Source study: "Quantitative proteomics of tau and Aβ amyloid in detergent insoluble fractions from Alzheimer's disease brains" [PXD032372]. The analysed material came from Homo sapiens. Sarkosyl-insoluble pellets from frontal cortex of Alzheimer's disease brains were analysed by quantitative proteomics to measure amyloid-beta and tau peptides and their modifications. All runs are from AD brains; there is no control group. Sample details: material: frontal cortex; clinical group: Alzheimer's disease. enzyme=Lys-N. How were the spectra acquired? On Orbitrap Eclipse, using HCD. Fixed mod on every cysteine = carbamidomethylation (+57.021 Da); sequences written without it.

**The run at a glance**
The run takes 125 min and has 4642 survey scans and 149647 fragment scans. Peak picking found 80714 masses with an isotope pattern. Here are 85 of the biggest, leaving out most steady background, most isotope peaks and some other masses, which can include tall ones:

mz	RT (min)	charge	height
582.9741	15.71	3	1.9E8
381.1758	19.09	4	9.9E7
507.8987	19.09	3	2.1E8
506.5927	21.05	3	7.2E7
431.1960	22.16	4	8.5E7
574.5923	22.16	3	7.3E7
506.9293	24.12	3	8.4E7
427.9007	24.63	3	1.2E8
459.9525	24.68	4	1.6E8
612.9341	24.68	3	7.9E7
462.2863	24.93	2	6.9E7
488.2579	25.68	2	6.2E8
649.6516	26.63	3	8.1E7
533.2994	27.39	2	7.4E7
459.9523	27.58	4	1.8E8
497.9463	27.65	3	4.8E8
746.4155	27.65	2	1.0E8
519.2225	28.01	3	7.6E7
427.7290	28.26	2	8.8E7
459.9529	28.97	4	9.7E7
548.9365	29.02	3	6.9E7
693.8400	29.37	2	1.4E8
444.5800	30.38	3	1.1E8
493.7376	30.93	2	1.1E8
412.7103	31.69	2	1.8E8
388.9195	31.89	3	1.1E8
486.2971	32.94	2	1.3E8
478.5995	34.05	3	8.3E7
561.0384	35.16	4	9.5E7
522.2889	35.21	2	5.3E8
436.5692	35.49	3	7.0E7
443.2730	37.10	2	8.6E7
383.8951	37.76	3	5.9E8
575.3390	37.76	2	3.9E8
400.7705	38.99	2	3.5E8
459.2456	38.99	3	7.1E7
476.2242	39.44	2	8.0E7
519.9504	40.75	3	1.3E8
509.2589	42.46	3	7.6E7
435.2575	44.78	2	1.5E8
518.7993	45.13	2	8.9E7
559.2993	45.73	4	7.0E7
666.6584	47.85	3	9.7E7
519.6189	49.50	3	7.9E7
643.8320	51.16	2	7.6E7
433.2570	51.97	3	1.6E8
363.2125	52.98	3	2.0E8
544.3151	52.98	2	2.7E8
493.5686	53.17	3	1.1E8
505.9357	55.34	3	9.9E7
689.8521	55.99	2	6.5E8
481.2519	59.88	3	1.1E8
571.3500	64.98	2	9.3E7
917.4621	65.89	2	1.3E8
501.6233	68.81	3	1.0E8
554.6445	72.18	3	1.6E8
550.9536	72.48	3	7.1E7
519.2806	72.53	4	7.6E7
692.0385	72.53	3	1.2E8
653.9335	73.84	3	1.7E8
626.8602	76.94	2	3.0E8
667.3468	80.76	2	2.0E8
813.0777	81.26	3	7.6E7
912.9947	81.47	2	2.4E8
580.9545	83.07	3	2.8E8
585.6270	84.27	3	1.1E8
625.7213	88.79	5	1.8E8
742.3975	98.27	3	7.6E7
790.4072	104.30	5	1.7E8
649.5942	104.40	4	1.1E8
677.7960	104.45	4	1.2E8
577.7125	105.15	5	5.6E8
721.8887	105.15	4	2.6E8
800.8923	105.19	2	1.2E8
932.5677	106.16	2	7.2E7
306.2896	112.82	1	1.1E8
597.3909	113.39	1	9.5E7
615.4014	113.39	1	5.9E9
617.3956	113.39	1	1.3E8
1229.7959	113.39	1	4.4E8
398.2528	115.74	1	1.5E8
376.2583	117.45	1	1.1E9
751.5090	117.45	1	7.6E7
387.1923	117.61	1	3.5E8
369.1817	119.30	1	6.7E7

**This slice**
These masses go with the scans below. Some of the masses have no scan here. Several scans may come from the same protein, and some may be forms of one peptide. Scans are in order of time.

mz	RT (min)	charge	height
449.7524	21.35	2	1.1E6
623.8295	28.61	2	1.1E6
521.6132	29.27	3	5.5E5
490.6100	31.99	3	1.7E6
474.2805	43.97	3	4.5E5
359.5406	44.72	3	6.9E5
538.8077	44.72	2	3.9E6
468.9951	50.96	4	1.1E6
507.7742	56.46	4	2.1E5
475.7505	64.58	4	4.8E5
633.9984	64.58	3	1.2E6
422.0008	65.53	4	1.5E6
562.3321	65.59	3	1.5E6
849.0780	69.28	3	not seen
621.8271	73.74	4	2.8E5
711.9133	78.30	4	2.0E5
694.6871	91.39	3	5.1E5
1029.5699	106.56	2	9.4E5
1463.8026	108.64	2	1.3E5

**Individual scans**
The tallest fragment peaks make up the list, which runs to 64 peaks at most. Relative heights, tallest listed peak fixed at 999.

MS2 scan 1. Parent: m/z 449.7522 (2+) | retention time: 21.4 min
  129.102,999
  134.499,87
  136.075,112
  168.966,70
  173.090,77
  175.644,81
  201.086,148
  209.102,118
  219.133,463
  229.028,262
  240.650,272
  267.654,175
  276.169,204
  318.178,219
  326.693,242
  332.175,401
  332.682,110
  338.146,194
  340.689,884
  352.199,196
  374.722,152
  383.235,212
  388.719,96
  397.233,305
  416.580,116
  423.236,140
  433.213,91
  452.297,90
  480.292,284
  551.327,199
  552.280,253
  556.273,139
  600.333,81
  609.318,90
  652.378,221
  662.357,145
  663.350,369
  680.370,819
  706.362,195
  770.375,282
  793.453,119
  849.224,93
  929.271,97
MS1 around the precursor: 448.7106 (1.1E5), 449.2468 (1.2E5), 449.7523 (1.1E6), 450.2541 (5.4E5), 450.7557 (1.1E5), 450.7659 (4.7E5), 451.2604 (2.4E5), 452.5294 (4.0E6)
Identified fragments: 219.133 is y2 +LS, 556.273 is y5 +HAE, 480.292 is b4, 240.650 is b4++, 551.327 is b5 +A, 276.169 is b5++, 680.370 is b6 +E, 340.689 is b6++, 793.453 is b7 +L, 397.233 is b7++, 267.654 is b5-NH3++, 662.357 is b6-H2O, 663.350 is b6-NH3, 332.175 is b6-NH3++, 388.719 is b7-NH3++, 452.297 is a4, 652.378 is a6, 201.086 is int(AE), 209.102 is int(HA), 338.146 is int(HAE), 352.199 is int(TIH), 423.236 is int(TIHA)
Ranking:
- KTIHAELS (prob. 0.85)
From: Peptidyl-prolyl cis-trans isomerase FKBP8 (FKBP8, Q14318)

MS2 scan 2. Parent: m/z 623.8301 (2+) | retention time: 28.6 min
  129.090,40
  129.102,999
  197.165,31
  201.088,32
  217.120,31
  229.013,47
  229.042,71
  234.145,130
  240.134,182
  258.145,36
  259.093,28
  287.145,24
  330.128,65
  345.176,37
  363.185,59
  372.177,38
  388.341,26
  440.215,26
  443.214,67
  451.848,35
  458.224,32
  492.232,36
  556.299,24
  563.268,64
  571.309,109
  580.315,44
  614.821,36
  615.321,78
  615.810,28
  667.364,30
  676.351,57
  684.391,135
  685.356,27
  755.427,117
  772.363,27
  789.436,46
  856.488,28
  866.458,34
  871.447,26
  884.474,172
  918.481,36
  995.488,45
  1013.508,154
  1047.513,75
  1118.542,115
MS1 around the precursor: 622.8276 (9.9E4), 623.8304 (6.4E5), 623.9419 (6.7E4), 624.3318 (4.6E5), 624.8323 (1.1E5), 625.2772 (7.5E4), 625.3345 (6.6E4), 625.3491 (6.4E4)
Identified fragments: 234.145 is y2 +KS, 363.185 is y3 +E, 492.232 is y4 +E, 563.268 is y5 +A, 676.351 is y6 +L, 789.436 is y7 +L, 918.481 is y8 +E, 1047.513 is y9 +E, 1118.542 is y10 +A, 458.224 is b4, 571.309 is b5 +L, 684.391 is b6 +L, 755.427 is b7 +A, 884.474 is b8 +E, 1013.508 is b9 +E, 217.120 is y2-NH3, 345.176 is y3-H2O, 440.215 is b4-H2O, 667.364 is b6-NH3, 866.458 is b8-H2O, 995.488 is b9-H2O, 614.821 is parent-H2O++, 615.321 is parent-NH3++, 201.088 is int(AE), 240.134 is int(EK-H2O), 258.145 is int(EK), 259.093 is int(EE), 330.128 is int(AEE), 372.177 is int(EEL), 443.214 is int(AEEL)
Ranking:
- KAEELLAEEKS (prob. 0.99)
From: Dynamin-1-like protein (DNM1L, O00429)

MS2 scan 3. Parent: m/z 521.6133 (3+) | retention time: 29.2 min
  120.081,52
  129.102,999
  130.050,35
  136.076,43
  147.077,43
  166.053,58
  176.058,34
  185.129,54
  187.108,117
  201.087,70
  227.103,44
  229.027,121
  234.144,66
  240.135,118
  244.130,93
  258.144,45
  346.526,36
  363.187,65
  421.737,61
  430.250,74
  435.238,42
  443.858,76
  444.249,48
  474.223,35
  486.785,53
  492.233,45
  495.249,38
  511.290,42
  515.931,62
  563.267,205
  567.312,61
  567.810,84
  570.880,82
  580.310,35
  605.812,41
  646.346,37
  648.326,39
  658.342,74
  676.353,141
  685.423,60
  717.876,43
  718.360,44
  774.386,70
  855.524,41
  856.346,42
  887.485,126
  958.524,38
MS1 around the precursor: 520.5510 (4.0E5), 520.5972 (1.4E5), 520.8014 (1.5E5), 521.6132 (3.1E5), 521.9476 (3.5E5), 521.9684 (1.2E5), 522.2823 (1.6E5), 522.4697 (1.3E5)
Against scan 2, this peptide measures about 316.17 Da heavier. The peaks in common include that scan's y2, y3, y4, y5 and y6. Moved by the same mass: that scan's b4 to 774.386 (b7 here), b5 to 887.485 (b8 here).
Identified fragments: 234.144 is y2 +KS, 363.187 is y3 +E, 492.233 is y4 +E, 563.267 is y5 +A, 676.353 is y6 +L, 717.876 is y13++, 774.386 is b7, 887.485 is b8 +L, 444.249 is b8++, 474.223 is y4-H2O, 658.342 is y6-H2O, 435.238 is b8-H2O++, 515.931 is parent-NH3+++
Ranking:
- KTSKAEELLAEEKS (prob. 0.99)
From: Dynamin-1-like protein (DNM1L, O00429)

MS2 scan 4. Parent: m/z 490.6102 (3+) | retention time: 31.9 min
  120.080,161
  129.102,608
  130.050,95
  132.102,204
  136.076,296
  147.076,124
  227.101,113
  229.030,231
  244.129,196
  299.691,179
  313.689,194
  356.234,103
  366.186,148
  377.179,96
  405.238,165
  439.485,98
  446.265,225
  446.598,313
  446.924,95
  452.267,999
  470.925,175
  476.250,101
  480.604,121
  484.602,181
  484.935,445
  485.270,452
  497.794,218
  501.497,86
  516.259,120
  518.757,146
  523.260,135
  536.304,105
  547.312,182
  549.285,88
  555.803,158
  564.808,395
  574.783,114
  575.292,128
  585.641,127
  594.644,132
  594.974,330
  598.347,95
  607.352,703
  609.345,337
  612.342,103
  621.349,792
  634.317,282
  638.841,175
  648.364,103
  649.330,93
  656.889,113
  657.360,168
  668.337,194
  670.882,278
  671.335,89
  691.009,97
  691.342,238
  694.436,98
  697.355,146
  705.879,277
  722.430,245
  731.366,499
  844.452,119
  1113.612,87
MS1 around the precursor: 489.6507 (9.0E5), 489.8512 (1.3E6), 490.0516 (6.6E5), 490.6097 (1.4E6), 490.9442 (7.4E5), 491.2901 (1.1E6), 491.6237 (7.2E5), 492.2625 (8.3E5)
Identified fragments: 377.179 is y3 +SRD, 476.250 is y4 +V, 634.317 is y6 +SA, 731.366 is y7 +P, 366.186 is y7++, 844.452 is y8 +L, 657.360 is y12++, 313.689 is b5++, 497.794 is b9++, 648.364 is y12-H2O++, 609.345 is b5-NH3, 722.430 is b6-NH3, 484.602 is parent-H2O+++, 484.935 is parent-NH3+++, 485.270 is parent-NH3+++ 13C
Ranking:
- RLARELPSAVSRD (prob. 0.99)
From: Dynamin-1-like protein (DNM1L, O00429)

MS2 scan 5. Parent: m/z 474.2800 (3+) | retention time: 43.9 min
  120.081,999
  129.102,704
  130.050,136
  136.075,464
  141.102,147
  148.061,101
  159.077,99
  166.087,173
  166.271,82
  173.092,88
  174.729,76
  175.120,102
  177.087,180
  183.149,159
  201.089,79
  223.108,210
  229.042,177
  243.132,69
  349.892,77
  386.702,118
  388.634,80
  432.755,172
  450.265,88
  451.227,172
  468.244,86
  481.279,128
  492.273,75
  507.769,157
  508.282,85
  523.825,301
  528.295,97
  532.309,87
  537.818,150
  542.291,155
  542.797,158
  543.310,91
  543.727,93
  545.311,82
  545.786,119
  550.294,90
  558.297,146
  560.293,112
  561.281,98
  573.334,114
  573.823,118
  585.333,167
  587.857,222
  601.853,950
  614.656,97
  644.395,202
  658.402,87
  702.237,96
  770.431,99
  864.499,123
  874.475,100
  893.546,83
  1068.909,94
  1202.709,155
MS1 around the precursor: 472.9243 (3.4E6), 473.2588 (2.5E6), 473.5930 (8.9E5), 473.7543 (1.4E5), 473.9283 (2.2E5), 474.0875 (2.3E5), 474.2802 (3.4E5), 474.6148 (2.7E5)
Identified fragments: 864.499 is b7, 432.755 is b7++, 481.279 is b8++ +P, 537.818 is b9++ +L, 573.334 is b10++ +A, 1202.709 is b11 +G, 601.853 is b11++, 658.402 is b12++ +L
Ranking:
- KTVHERIPLAGLS (prob. 0.99)
From: Rap1 GTPase-activating protein 2 (RAP1GAP2, Q684P5)

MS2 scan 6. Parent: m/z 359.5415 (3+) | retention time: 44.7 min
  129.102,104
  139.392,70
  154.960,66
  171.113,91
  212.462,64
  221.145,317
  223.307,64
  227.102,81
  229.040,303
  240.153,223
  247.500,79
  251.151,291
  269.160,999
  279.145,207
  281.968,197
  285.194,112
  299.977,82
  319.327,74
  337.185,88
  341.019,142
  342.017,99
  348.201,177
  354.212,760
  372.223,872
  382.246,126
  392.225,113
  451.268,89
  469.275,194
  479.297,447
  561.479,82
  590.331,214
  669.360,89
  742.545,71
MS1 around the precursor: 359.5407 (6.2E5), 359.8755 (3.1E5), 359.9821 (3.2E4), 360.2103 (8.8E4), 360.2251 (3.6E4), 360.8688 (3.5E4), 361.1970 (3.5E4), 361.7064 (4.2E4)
Identified fragments: 269.160 is y2 +HL, 382.246 is y3 +I, 479.297 is y4 +P, 240.153 is y4++, 285.194 is b3 +KGV, 372.223 is b4 +S, 469.275 is b5 +P, 251.151 is y2-H2O, 590.331 is y5-H2O, 354.212 is b4-H2O, 451.268 is b5-H2O, 227.102 is int(PE), 348.201 is int(PIH)
Ranking:
- KGVSPEPIHL (prob. 0.99)
From: Dynamin-1-like protein (DNM1L, O00429)

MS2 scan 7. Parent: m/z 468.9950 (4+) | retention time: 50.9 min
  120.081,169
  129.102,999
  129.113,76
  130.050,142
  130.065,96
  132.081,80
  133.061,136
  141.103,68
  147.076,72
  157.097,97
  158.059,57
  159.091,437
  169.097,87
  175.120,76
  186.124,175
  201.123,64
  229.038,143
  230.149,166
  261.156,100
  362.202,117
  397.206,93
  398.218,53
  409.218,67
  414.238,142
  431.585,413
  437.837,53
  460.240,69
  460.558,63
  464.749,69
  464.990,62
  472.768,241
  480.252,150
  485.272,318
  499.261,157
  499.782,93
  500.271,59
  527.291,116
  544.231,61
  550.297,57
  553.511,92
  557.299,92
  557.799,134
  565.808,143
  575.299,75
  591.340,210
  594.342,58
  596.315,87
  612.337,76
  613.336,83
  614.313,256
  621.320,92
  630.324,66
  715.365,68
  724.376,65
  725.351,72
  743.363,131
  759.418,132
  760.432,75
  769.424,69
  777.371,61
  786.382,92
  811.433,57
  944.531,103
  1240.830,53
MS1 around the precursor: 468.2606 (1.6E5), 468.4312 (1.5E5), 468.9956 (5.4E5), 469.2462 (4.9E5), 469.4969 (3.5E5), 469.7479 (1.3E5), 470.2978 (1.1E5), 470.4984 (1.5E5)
Identified fragments: 133.061 is y1 +N, 261.156 is y2 +K, 362.202 is y3 +T, 499.261 is y4 +H, 612.337 is y5 +L, 759.418 is y6 +F, 944.531 is y8 +GK, 472.768 is y8++, 565.808 is y9++ +W, 630.324 is y10++ +E, 186.124 is b2 +KG, 414.238 is b4 +VE, 485.272 is b5 +A, 614.313 is b6 +E, 743.363 is b7 +E, 594.342 is y5-H2O, 557.299 is y9-NH3++, 621.320 is y10-H2O++, 786.382 is y13-NH3++, 169.097 is b2-NH3, 397.206 is b4-NH3, 596.315 is b6-H2O, 725.351 is b7-H2O, 715.365 is a7, 129.102 is int(GV-CO), 157.097 is int(GV), 230.149 is int(TK), 398.218 is int(FLH), 120.081 is immonium F, 159.091 is immonium W
Ranking:
- KGVEAEEWGKFLHTKN (prob. 0.99)
From: a variant or close relative of Dynamin-1-like protein (DNM1L, O00429)

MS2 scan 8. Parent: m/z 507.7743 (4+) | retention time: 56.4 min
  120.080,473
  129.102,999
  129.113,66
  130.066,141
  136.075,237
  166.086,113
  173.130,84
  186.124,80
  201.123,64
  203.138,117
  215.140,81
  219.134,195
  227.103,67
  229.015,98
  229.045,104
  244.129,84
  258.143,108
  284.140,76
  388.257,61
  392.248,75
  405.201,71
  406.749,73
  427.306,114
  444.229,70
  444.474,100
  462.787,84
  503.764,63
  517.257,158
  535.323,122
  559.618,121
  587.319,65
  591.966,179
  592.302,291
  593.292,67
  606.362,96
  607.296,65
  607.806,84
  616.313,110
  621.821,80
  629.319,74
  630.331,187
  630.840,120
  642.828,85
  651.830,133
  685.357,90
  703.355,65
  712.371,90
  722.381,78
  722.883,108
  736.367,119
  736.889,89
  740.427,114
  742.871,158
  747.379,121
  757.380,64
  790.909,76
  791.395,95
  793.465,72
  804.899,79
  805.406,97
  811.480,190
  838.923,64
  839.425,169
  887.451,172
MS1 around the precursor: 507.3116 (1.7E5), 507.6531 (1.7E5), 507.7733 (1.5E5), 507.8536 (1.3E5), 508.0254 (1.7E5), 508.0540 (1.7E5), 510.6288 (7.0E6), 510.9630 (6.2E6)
Identified fragments: 388.257 is y3 +LQK, 535.323 is y4 +F, 606.362 is y5 +A, 685.357 is y11++, 742.871 is y12++ +D, 129.102 is b2++ +KK, 630.331 is b11++, 747.379 is b13++ +YA, 258.143 is y2-NH3, 621.821 is b11-NH3++, 703.355 is b12-NH3++, 120.080 is immonium F, 129.113 is immonium R, 136.075 is immonium Y
Ranking:
- KKSVTDSIRDEYAFLQK (prob. 0.90)
From: Dynamin-1-like protein (DNM1L, O00429)

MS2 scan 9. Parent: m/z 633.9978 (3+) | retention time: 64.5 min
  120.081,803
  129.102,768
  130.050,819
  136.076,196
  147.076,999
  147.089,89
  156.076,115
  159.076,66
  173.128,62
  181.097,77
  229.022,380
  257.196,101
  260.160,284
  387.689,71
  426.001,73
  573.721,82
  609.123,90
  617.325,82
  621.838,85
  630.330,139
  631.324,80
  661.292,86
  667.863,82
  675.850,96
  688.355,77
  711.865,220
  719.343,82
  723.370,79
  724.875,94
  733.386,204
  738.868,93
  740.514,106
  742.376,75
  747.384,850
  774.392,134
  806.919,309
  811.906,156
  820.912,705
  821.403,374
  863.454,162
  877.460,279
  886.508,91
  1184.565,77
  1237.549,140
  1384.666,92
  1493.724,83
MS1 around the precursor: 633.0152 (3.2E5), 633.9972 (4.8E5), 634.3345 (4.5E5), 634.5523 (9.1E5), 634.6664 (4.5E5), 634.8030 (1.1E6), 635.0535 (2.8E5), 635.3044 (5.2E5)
Against scan 8, this peptide measures about 128.10 Da lighter. Recurring here: scan 8's b2++, b11++ and b13++. Shifted by that mass: scan 8's y3 to 260.160 (y2 here).
Identified fragments: 147.076 is y1 +Q, 260.160 is y2 +L, 257.196 is b2 +KK, 129.102 is b2++, 630.330 is b11++, 711.865 is b12++ +Y, 747.384 is b13++ +A, 820.912 is b14++ +F, 877.460 is b15++ +L, 130.050 is y1-NH3, 738.868 is b13-NH3++, 811.906 is b14-H2O++, 120.081 is immonium F, 136.076 is immonium Y
Ranking:
- KKSVTDSIRDEYAFLQ (prob. 0.90)
From: Dynamin-1-like protein (DNM1L, O00429)

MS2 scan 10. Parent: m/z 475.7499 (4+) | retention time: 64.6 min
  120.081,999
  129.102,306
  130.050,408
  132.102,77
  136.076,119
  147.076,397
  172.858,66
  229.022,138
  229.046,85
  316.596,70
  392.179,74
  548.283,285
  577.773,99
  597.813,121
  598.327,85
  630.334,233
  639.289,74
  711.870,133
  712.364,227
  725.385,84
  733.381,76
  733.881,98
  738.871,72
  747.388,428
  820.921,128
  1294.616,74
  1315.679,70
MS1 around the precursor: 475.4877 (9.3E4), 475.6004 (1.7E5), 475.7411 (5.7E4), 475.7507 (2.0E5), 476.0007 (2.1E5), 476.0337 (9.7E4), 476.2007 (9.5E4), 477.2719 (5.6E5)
Same neutral mass as scan 9, at another charge and at about the same time. The peaks in common include scan 9's b2++, b11++, b12++, b13++, b14++ and y1.
Identified fragments: 147.076 is y1 +Q, 129.102 is b2++ +KK, 630.334 is b11++, 711.870 is b12++ +Y, 747.388 is b13++ +A, 820.921 is b14++ +F, 130.050 is y1-NH3, 738.871 is b13-NH3++, 120.081 is immonium F, 136.076 is immonium Y
Ranking:
- KKSVTDSIRDEYAFLQ (prob. 0.90)
From: Dynamin-1-like protein (DNM1L, O00429)

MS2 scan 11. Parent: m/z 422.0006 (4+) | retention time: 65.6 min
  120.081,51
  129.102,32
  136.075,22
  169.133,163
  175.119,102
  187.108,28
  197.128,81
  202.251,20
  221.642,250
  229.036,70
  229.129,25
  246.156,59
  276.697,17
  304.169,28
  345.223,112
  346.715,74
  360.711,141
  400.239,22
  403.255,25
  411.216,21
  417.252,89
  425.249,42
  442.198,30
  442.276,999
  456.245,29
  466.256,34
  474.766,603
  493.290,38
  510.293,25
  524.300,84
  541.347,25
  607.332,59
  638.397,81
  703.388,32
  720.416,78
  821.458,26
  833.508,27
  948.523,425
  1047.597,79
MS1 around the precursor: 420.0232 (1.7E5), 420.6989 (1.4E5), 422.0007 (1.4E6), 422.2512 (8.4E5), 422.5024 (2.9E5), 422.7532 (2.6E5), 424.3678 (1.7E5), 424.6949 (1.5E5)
Identified fragments: 175.119 is y1 +R, 246.156 is y2 +A, 345.223 is y3 +V, 442.276 is y4 +P, 221.642 is y4++, 541.347 is y5 +V, 638.397 is y6 +P, 493.290 is b5, 607.332 is b6 +N, 304.169 is b6++, 720.416 is b7 +L, 360.711 is b7++, 833.508 is b8 +L, 417.252 is b8++, 948.523 is b9 +D, 474.766 is b9++, 1047.597 is b10 +V, 524.300 is b10++, 229.129 is y2-NH3, 425.249 is y4-NH3, 703.388 is b7-NH3, 466.256 is b9-NH3++, 169.133 is int(VP-CO), 197.128 is int(VP), 456.245 is int(NLLD)
Ranking:
- KGHAVNLLDVPVPVAR (prob. 0.99)
From: Dynamin-1-like protein (DNM1L, O00429)

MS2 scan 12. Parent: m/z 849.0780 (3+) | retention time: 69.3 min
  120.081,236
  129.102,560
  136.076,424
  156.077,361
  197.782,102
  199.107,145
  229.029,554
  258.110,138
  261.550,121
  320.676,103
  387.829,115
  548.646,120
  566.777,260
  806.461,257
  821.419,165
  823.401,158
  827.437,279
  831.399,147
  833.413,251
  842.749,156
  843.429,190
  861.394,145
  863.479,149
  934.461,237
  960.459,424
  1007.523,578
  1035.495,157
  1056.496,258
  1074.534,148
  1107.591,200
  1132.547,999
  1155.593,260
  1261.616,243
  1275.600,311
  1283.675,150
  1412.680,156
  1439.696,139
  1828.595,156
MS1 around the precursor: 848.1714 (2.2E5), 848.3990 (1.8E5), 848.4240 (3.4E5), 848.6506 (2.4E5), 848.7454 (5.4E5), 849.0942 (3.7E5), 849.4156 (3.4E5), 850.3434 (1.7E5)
Identified fragments: 833.413 is y7, 934.461 is y8 +T, 1035.495 is y9 +T, 1132.547 is y10 +P, 566.777 is y10++, 1261.616 is y11 +E, 827.437 is b10, 1056.496 is b13 +GDG, 1155.593 is b14 +V, 1412.680 is b16 +QE, 842.749 is parent-H2O+++
Ranking:
- KNVASGGGGVGDGVQEPTTGNWRGML selected as M+1 (prob. 0.90)
From: Dynamin-1-like protein (DNM1L, O00429)

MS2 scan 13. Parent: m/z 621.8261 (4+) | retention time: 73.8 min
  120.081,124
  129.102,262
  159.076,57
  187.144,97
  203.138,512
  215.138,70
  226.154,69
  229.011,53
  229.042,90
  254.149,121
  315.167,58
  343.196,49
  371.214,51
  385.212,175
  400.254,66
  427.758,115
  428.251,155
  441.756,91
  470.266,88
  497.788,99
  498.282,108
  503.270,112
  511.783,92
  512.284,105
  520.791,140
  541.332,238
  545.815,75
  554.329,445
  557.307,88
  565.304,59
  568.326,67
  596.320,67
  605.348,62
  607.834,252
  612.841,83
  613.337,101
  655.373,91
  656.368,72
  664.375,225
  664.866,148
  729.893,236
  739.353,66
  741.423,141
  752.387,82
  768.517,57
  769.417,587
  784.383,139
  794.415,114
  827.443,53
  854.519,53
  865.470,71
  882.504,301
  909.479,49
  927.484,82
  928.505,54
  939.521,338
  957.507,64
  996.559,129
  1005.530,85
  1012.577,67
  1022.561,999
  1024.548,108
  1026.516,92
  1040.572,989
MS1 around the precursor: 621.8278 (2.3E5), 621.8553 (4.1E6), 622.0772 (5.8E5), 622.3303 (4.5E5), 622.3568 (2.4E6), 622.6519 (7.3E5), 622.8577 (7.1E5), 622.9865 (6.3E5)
Identified fragments: 557.307 is y10++, 607.834 is y11++ +T, 664.375 is y12++ +L, 729.893 is y13++ +M, 794.415 is y14++ +E, 752.387 is y21+++, 400.254 is b4, 784.383 is b8, 1026.516 is b10 +LE, 655.373 is y12-H2O++
Ranking:
- KTAVDGPDLEMLTGQERVALANR (prob. 0.90)
From: Peptidyl-prolyl cis-trans isomerase FKBP8 (FKBP8, Q14318)
Probably co-isolated: KADLINNLGTIA, 2+, precursor 621.86. Ions: 203.138 is y2, 315.167 is b3, 428.251 is b4, 541.332 is b5, 769.417 is b7, 882.504 is b8, 939.521 is b9, 1040.572 is b10

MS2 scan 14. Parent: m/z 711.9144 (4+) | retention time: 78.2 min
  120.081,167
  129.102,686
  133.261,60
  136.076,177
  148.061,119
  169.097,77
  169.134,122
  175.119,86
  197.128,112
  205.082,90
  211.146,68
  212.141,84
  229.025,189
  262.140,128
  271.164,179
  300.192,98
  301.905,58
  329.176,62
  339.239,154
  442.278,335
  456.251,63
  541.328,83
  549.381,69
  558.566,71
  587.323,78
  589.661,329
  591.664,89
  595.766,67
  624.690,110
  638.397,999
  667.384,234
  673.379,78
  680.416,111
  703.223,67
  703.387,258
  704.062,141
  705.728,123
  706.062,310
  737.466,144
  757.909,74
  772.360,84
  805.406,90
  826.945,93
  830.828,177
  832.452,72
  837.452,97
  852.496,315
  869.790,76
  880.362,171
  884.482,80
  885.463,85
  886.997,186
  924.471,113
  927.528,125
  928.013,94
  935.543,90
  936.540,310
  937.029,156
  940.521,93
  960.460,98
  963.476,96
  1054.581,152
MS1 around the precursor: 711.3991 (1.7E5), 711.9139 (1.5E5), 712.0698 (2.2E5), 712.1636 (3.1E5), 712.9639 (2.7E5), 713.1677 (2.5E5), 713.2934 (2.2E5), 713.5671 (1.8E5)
Relative to scan 11, this peptide measures about 1159.66 Da heavier. Shared peaks include that scan's y1, y4 and y6. Moved by the same mass, divided by the ion's charge: that scan's b7++ to 940.521 (b18++ here), b9++ to 1054.581 (b20++ here).
Identified fragments: 175.119 is y1 +R, 442.278 is y4 +PVA, 638.397 is y6 +PV, 737.466 is y7 +V, 852.496 is y8 +D, 339.239 is b3 +KPI, 549.381 is b5 +PI, 680.416 is b6 +M, 935.543 is b9 +PAS, 673.379 is b13++, 589.661 is b17+++, 940.521 is b18++ +L, 1054.581 is b20++ +LD, 703.387 is b20+++
Ranking:
- KPIPIMPASPQKGHAVNLLDVPVPVAR (prob. 0.90)
From: Dynamin-1-like protein (DNM1L, O00429)

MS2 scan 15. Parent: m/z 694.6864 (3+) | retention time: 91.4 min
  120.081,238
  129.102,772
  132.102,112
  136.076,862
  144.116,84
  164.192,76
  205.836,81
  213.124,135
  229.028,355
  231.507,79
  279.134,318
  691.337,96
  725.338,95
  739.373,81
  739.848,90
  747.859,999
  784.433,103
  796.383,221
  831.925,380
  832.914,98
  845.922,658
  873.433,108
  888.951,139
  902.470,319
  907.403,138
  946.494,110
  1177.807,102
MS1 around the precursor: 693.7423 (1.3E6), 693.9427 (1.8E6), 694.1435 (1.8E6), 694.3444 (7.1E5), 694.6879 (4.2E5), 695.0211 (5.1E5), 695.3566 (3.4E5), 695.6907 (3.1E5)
Identified fragments: 279.134 is y2 +YP, 907.403 is b8, 747.859 is b13++, 796.383 is b14++ +P, 845.922 is b15++ +V, 902.470 is b16++ +L, 120.081 is immonium F, 136.076 is immonium Y
Ranking:
- KAFCDDAVGLRFNPVLYP (prob. 0.90)
From: Rap1 GTPase-activating protein 2 (RAP1GAP2, Q684P5)

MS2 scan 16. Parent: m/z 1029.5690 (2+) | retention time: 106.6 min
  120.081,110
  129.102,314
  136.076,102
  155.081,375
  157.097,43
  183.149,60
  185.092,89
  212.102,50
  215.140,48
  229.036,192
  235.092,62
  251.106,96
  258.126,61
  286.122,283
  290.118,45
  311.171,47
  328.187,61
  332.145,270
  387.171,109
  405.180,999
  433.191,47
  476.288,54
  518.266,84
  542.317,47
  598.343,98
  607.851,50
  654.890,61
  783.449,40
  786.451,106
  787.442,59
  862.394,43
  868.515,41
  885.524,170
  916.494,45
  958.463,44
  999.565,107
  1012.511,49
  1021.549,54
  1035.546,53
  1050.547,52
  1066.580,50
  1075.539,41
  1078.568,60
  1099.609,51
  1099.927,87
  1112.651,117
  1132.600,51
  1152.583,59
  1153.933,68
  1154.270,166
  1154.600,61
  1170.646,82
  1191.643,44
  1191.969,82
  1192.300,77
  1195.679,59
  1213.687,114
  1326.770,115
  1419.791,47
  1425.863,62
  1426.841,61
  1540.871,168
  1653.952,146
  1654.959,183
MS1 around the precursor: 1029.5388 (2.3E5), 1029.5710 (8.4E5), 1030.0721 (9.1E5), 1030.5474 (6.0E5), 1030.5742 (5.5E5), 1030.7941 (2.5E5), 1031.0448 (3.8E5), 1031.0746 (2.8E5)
Identified fragments: 251.106 is y2 +MT, 405.180 is y4 +PG, 518.266 is y5 +L, 476.288 is b4, 786.451 is b7 +PNV, 885.524 is b8 +V, 999.565 is b9 +N, 1112.651 is b10 +L, 1213.687 is b11 +T, 1326.770 is b12 +L, 1425.863 is b13 +V, 1540.871 is b14 +D, 1653.952 is b15 +L, 290.118 is y3-H2O, 387.171 is y4-H2O, 1195.679 is b11-H2O, 598.343 is b11-H2O++, 654.890 is b12-H2O++, 155.081 is int(PG), 157.097 is int(SP-CO), 185.092 is int(SP), 212.102 is int(PN), 215.140 is int(LT), 286.122 is int(PGM), 311.171 is int(PNV), 328.187 is int(LVD), 120.081 is immonium F, 1654.959 is b15 13C
Ranking:
- KIFSPNVVNLTLVDLPGMT (prob. 0.99)
From: Dynamin-1-like protein (DNM1L, O00429)

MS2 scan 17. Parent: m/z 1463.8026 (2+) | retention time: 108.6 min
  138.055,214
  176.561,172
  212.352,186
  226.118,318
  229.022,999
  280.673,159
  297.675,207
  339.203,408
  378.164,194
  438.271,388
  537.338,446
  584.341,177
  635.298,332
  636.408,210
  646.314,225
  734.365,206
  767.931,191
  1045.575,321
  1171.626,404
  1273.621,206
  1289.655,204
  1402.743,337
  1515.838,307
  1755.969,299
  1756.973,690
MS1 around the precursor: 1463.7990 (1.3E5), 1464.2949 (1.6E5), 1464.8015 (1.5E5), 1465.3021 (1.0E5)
Identified fragments: 378.164 is y4, 635.298 is y7 +VGT, 734.365 is y8 +V, 1171.626 is y12, 584.341 is b5, 1045.575 is b9, 1755.969 is b16, 339.203 is int(QLP), 438.271 is int(PQIV), 537.338 is int(PQIVV), 636.408 is int(PQIVVV)
Ranking:
- KLQDVFNTVGADIIQLPQIVVVGTQSSG (prob. 0.60)
From: Dynamin-1-like protein (DNM1L, O00429), if the peptide is right

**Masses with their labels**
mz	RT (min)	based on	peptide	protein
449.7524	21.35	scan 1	KTIHAELS	FKBP8
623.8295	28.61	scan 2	KAEELLAEEKS	DNM1L
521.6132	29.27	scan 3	KTSKAEELLAEEKS	DNM1L
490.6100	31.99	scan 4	RLARELPSAVSRD	DNM1L
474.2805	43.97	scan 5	KTVHERIPLAGLS	RAP1GAP2
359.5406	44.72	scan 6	KGVSPEPIHL	DNM1L
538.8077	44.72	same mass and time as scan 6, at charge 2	KGVSPEPIHL	DNM1L
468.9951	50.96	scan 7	KGVEAEEWGKFLHTKN	a variant or close relative of DNM1L
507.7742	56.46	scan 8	KKSVTDSIRDEYAFLQK	DNM1L
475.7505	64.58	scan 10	KKSVTDSIRDEYAFLQ	DNM1L
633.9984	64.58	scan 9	KKSVTDSIRDEYAFLQ	DNM1L
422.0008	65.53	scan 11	KGHAVNLLDVPVPVAR	DNM1L
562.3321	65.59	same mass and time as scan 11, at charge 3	KGHAVNLLDVPVPVAR	DNM1L
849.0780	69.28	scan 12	KNVASGGGGVGDGVQEPTTGNWRGML selected as M+1	DNM1L
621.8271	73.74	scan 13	KTAVDGPDLEMLTGQERVALANR	FKBP8
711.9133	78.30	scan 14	KPIPIMPASPQKGHAVNLLDVPVPVAR	DNM1L
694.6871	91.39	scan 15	KAFCDDAVGLRFNPVLYP	RAP1GAP2
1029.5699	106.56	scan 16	KIFSPNVVNLTLVDLPGMT	DNM1L
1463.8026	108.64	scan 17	KLQDVFNTVGADIIQLPQIVVVGTQSSG (uncertain)	DNM1L, if the peptide is right

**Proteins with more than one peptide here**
- Scans 1 and 13: 2 peptides of Peptidyl-prolyl cis-trans isomerase FKBP8 (FKBP8, Q14318). These scans cover residues 201-223 and 340-347 of its 412 residues.
- Scans 2, 3, 4, 6, 7, 8, 9, 10, 11, 12, 14 and 16: 11 peptides of Dynamin-1-like protein (DNM1L, O00429) or of its close relatives. Scan 17 may belong here too.
- Scans 5 and 15: 2 peptides of Rap1 GTPase-activating protein 2 (RAP1GAP2, Q684P5). These scans cover residues 203-215 and 225-242 of its 730 residues.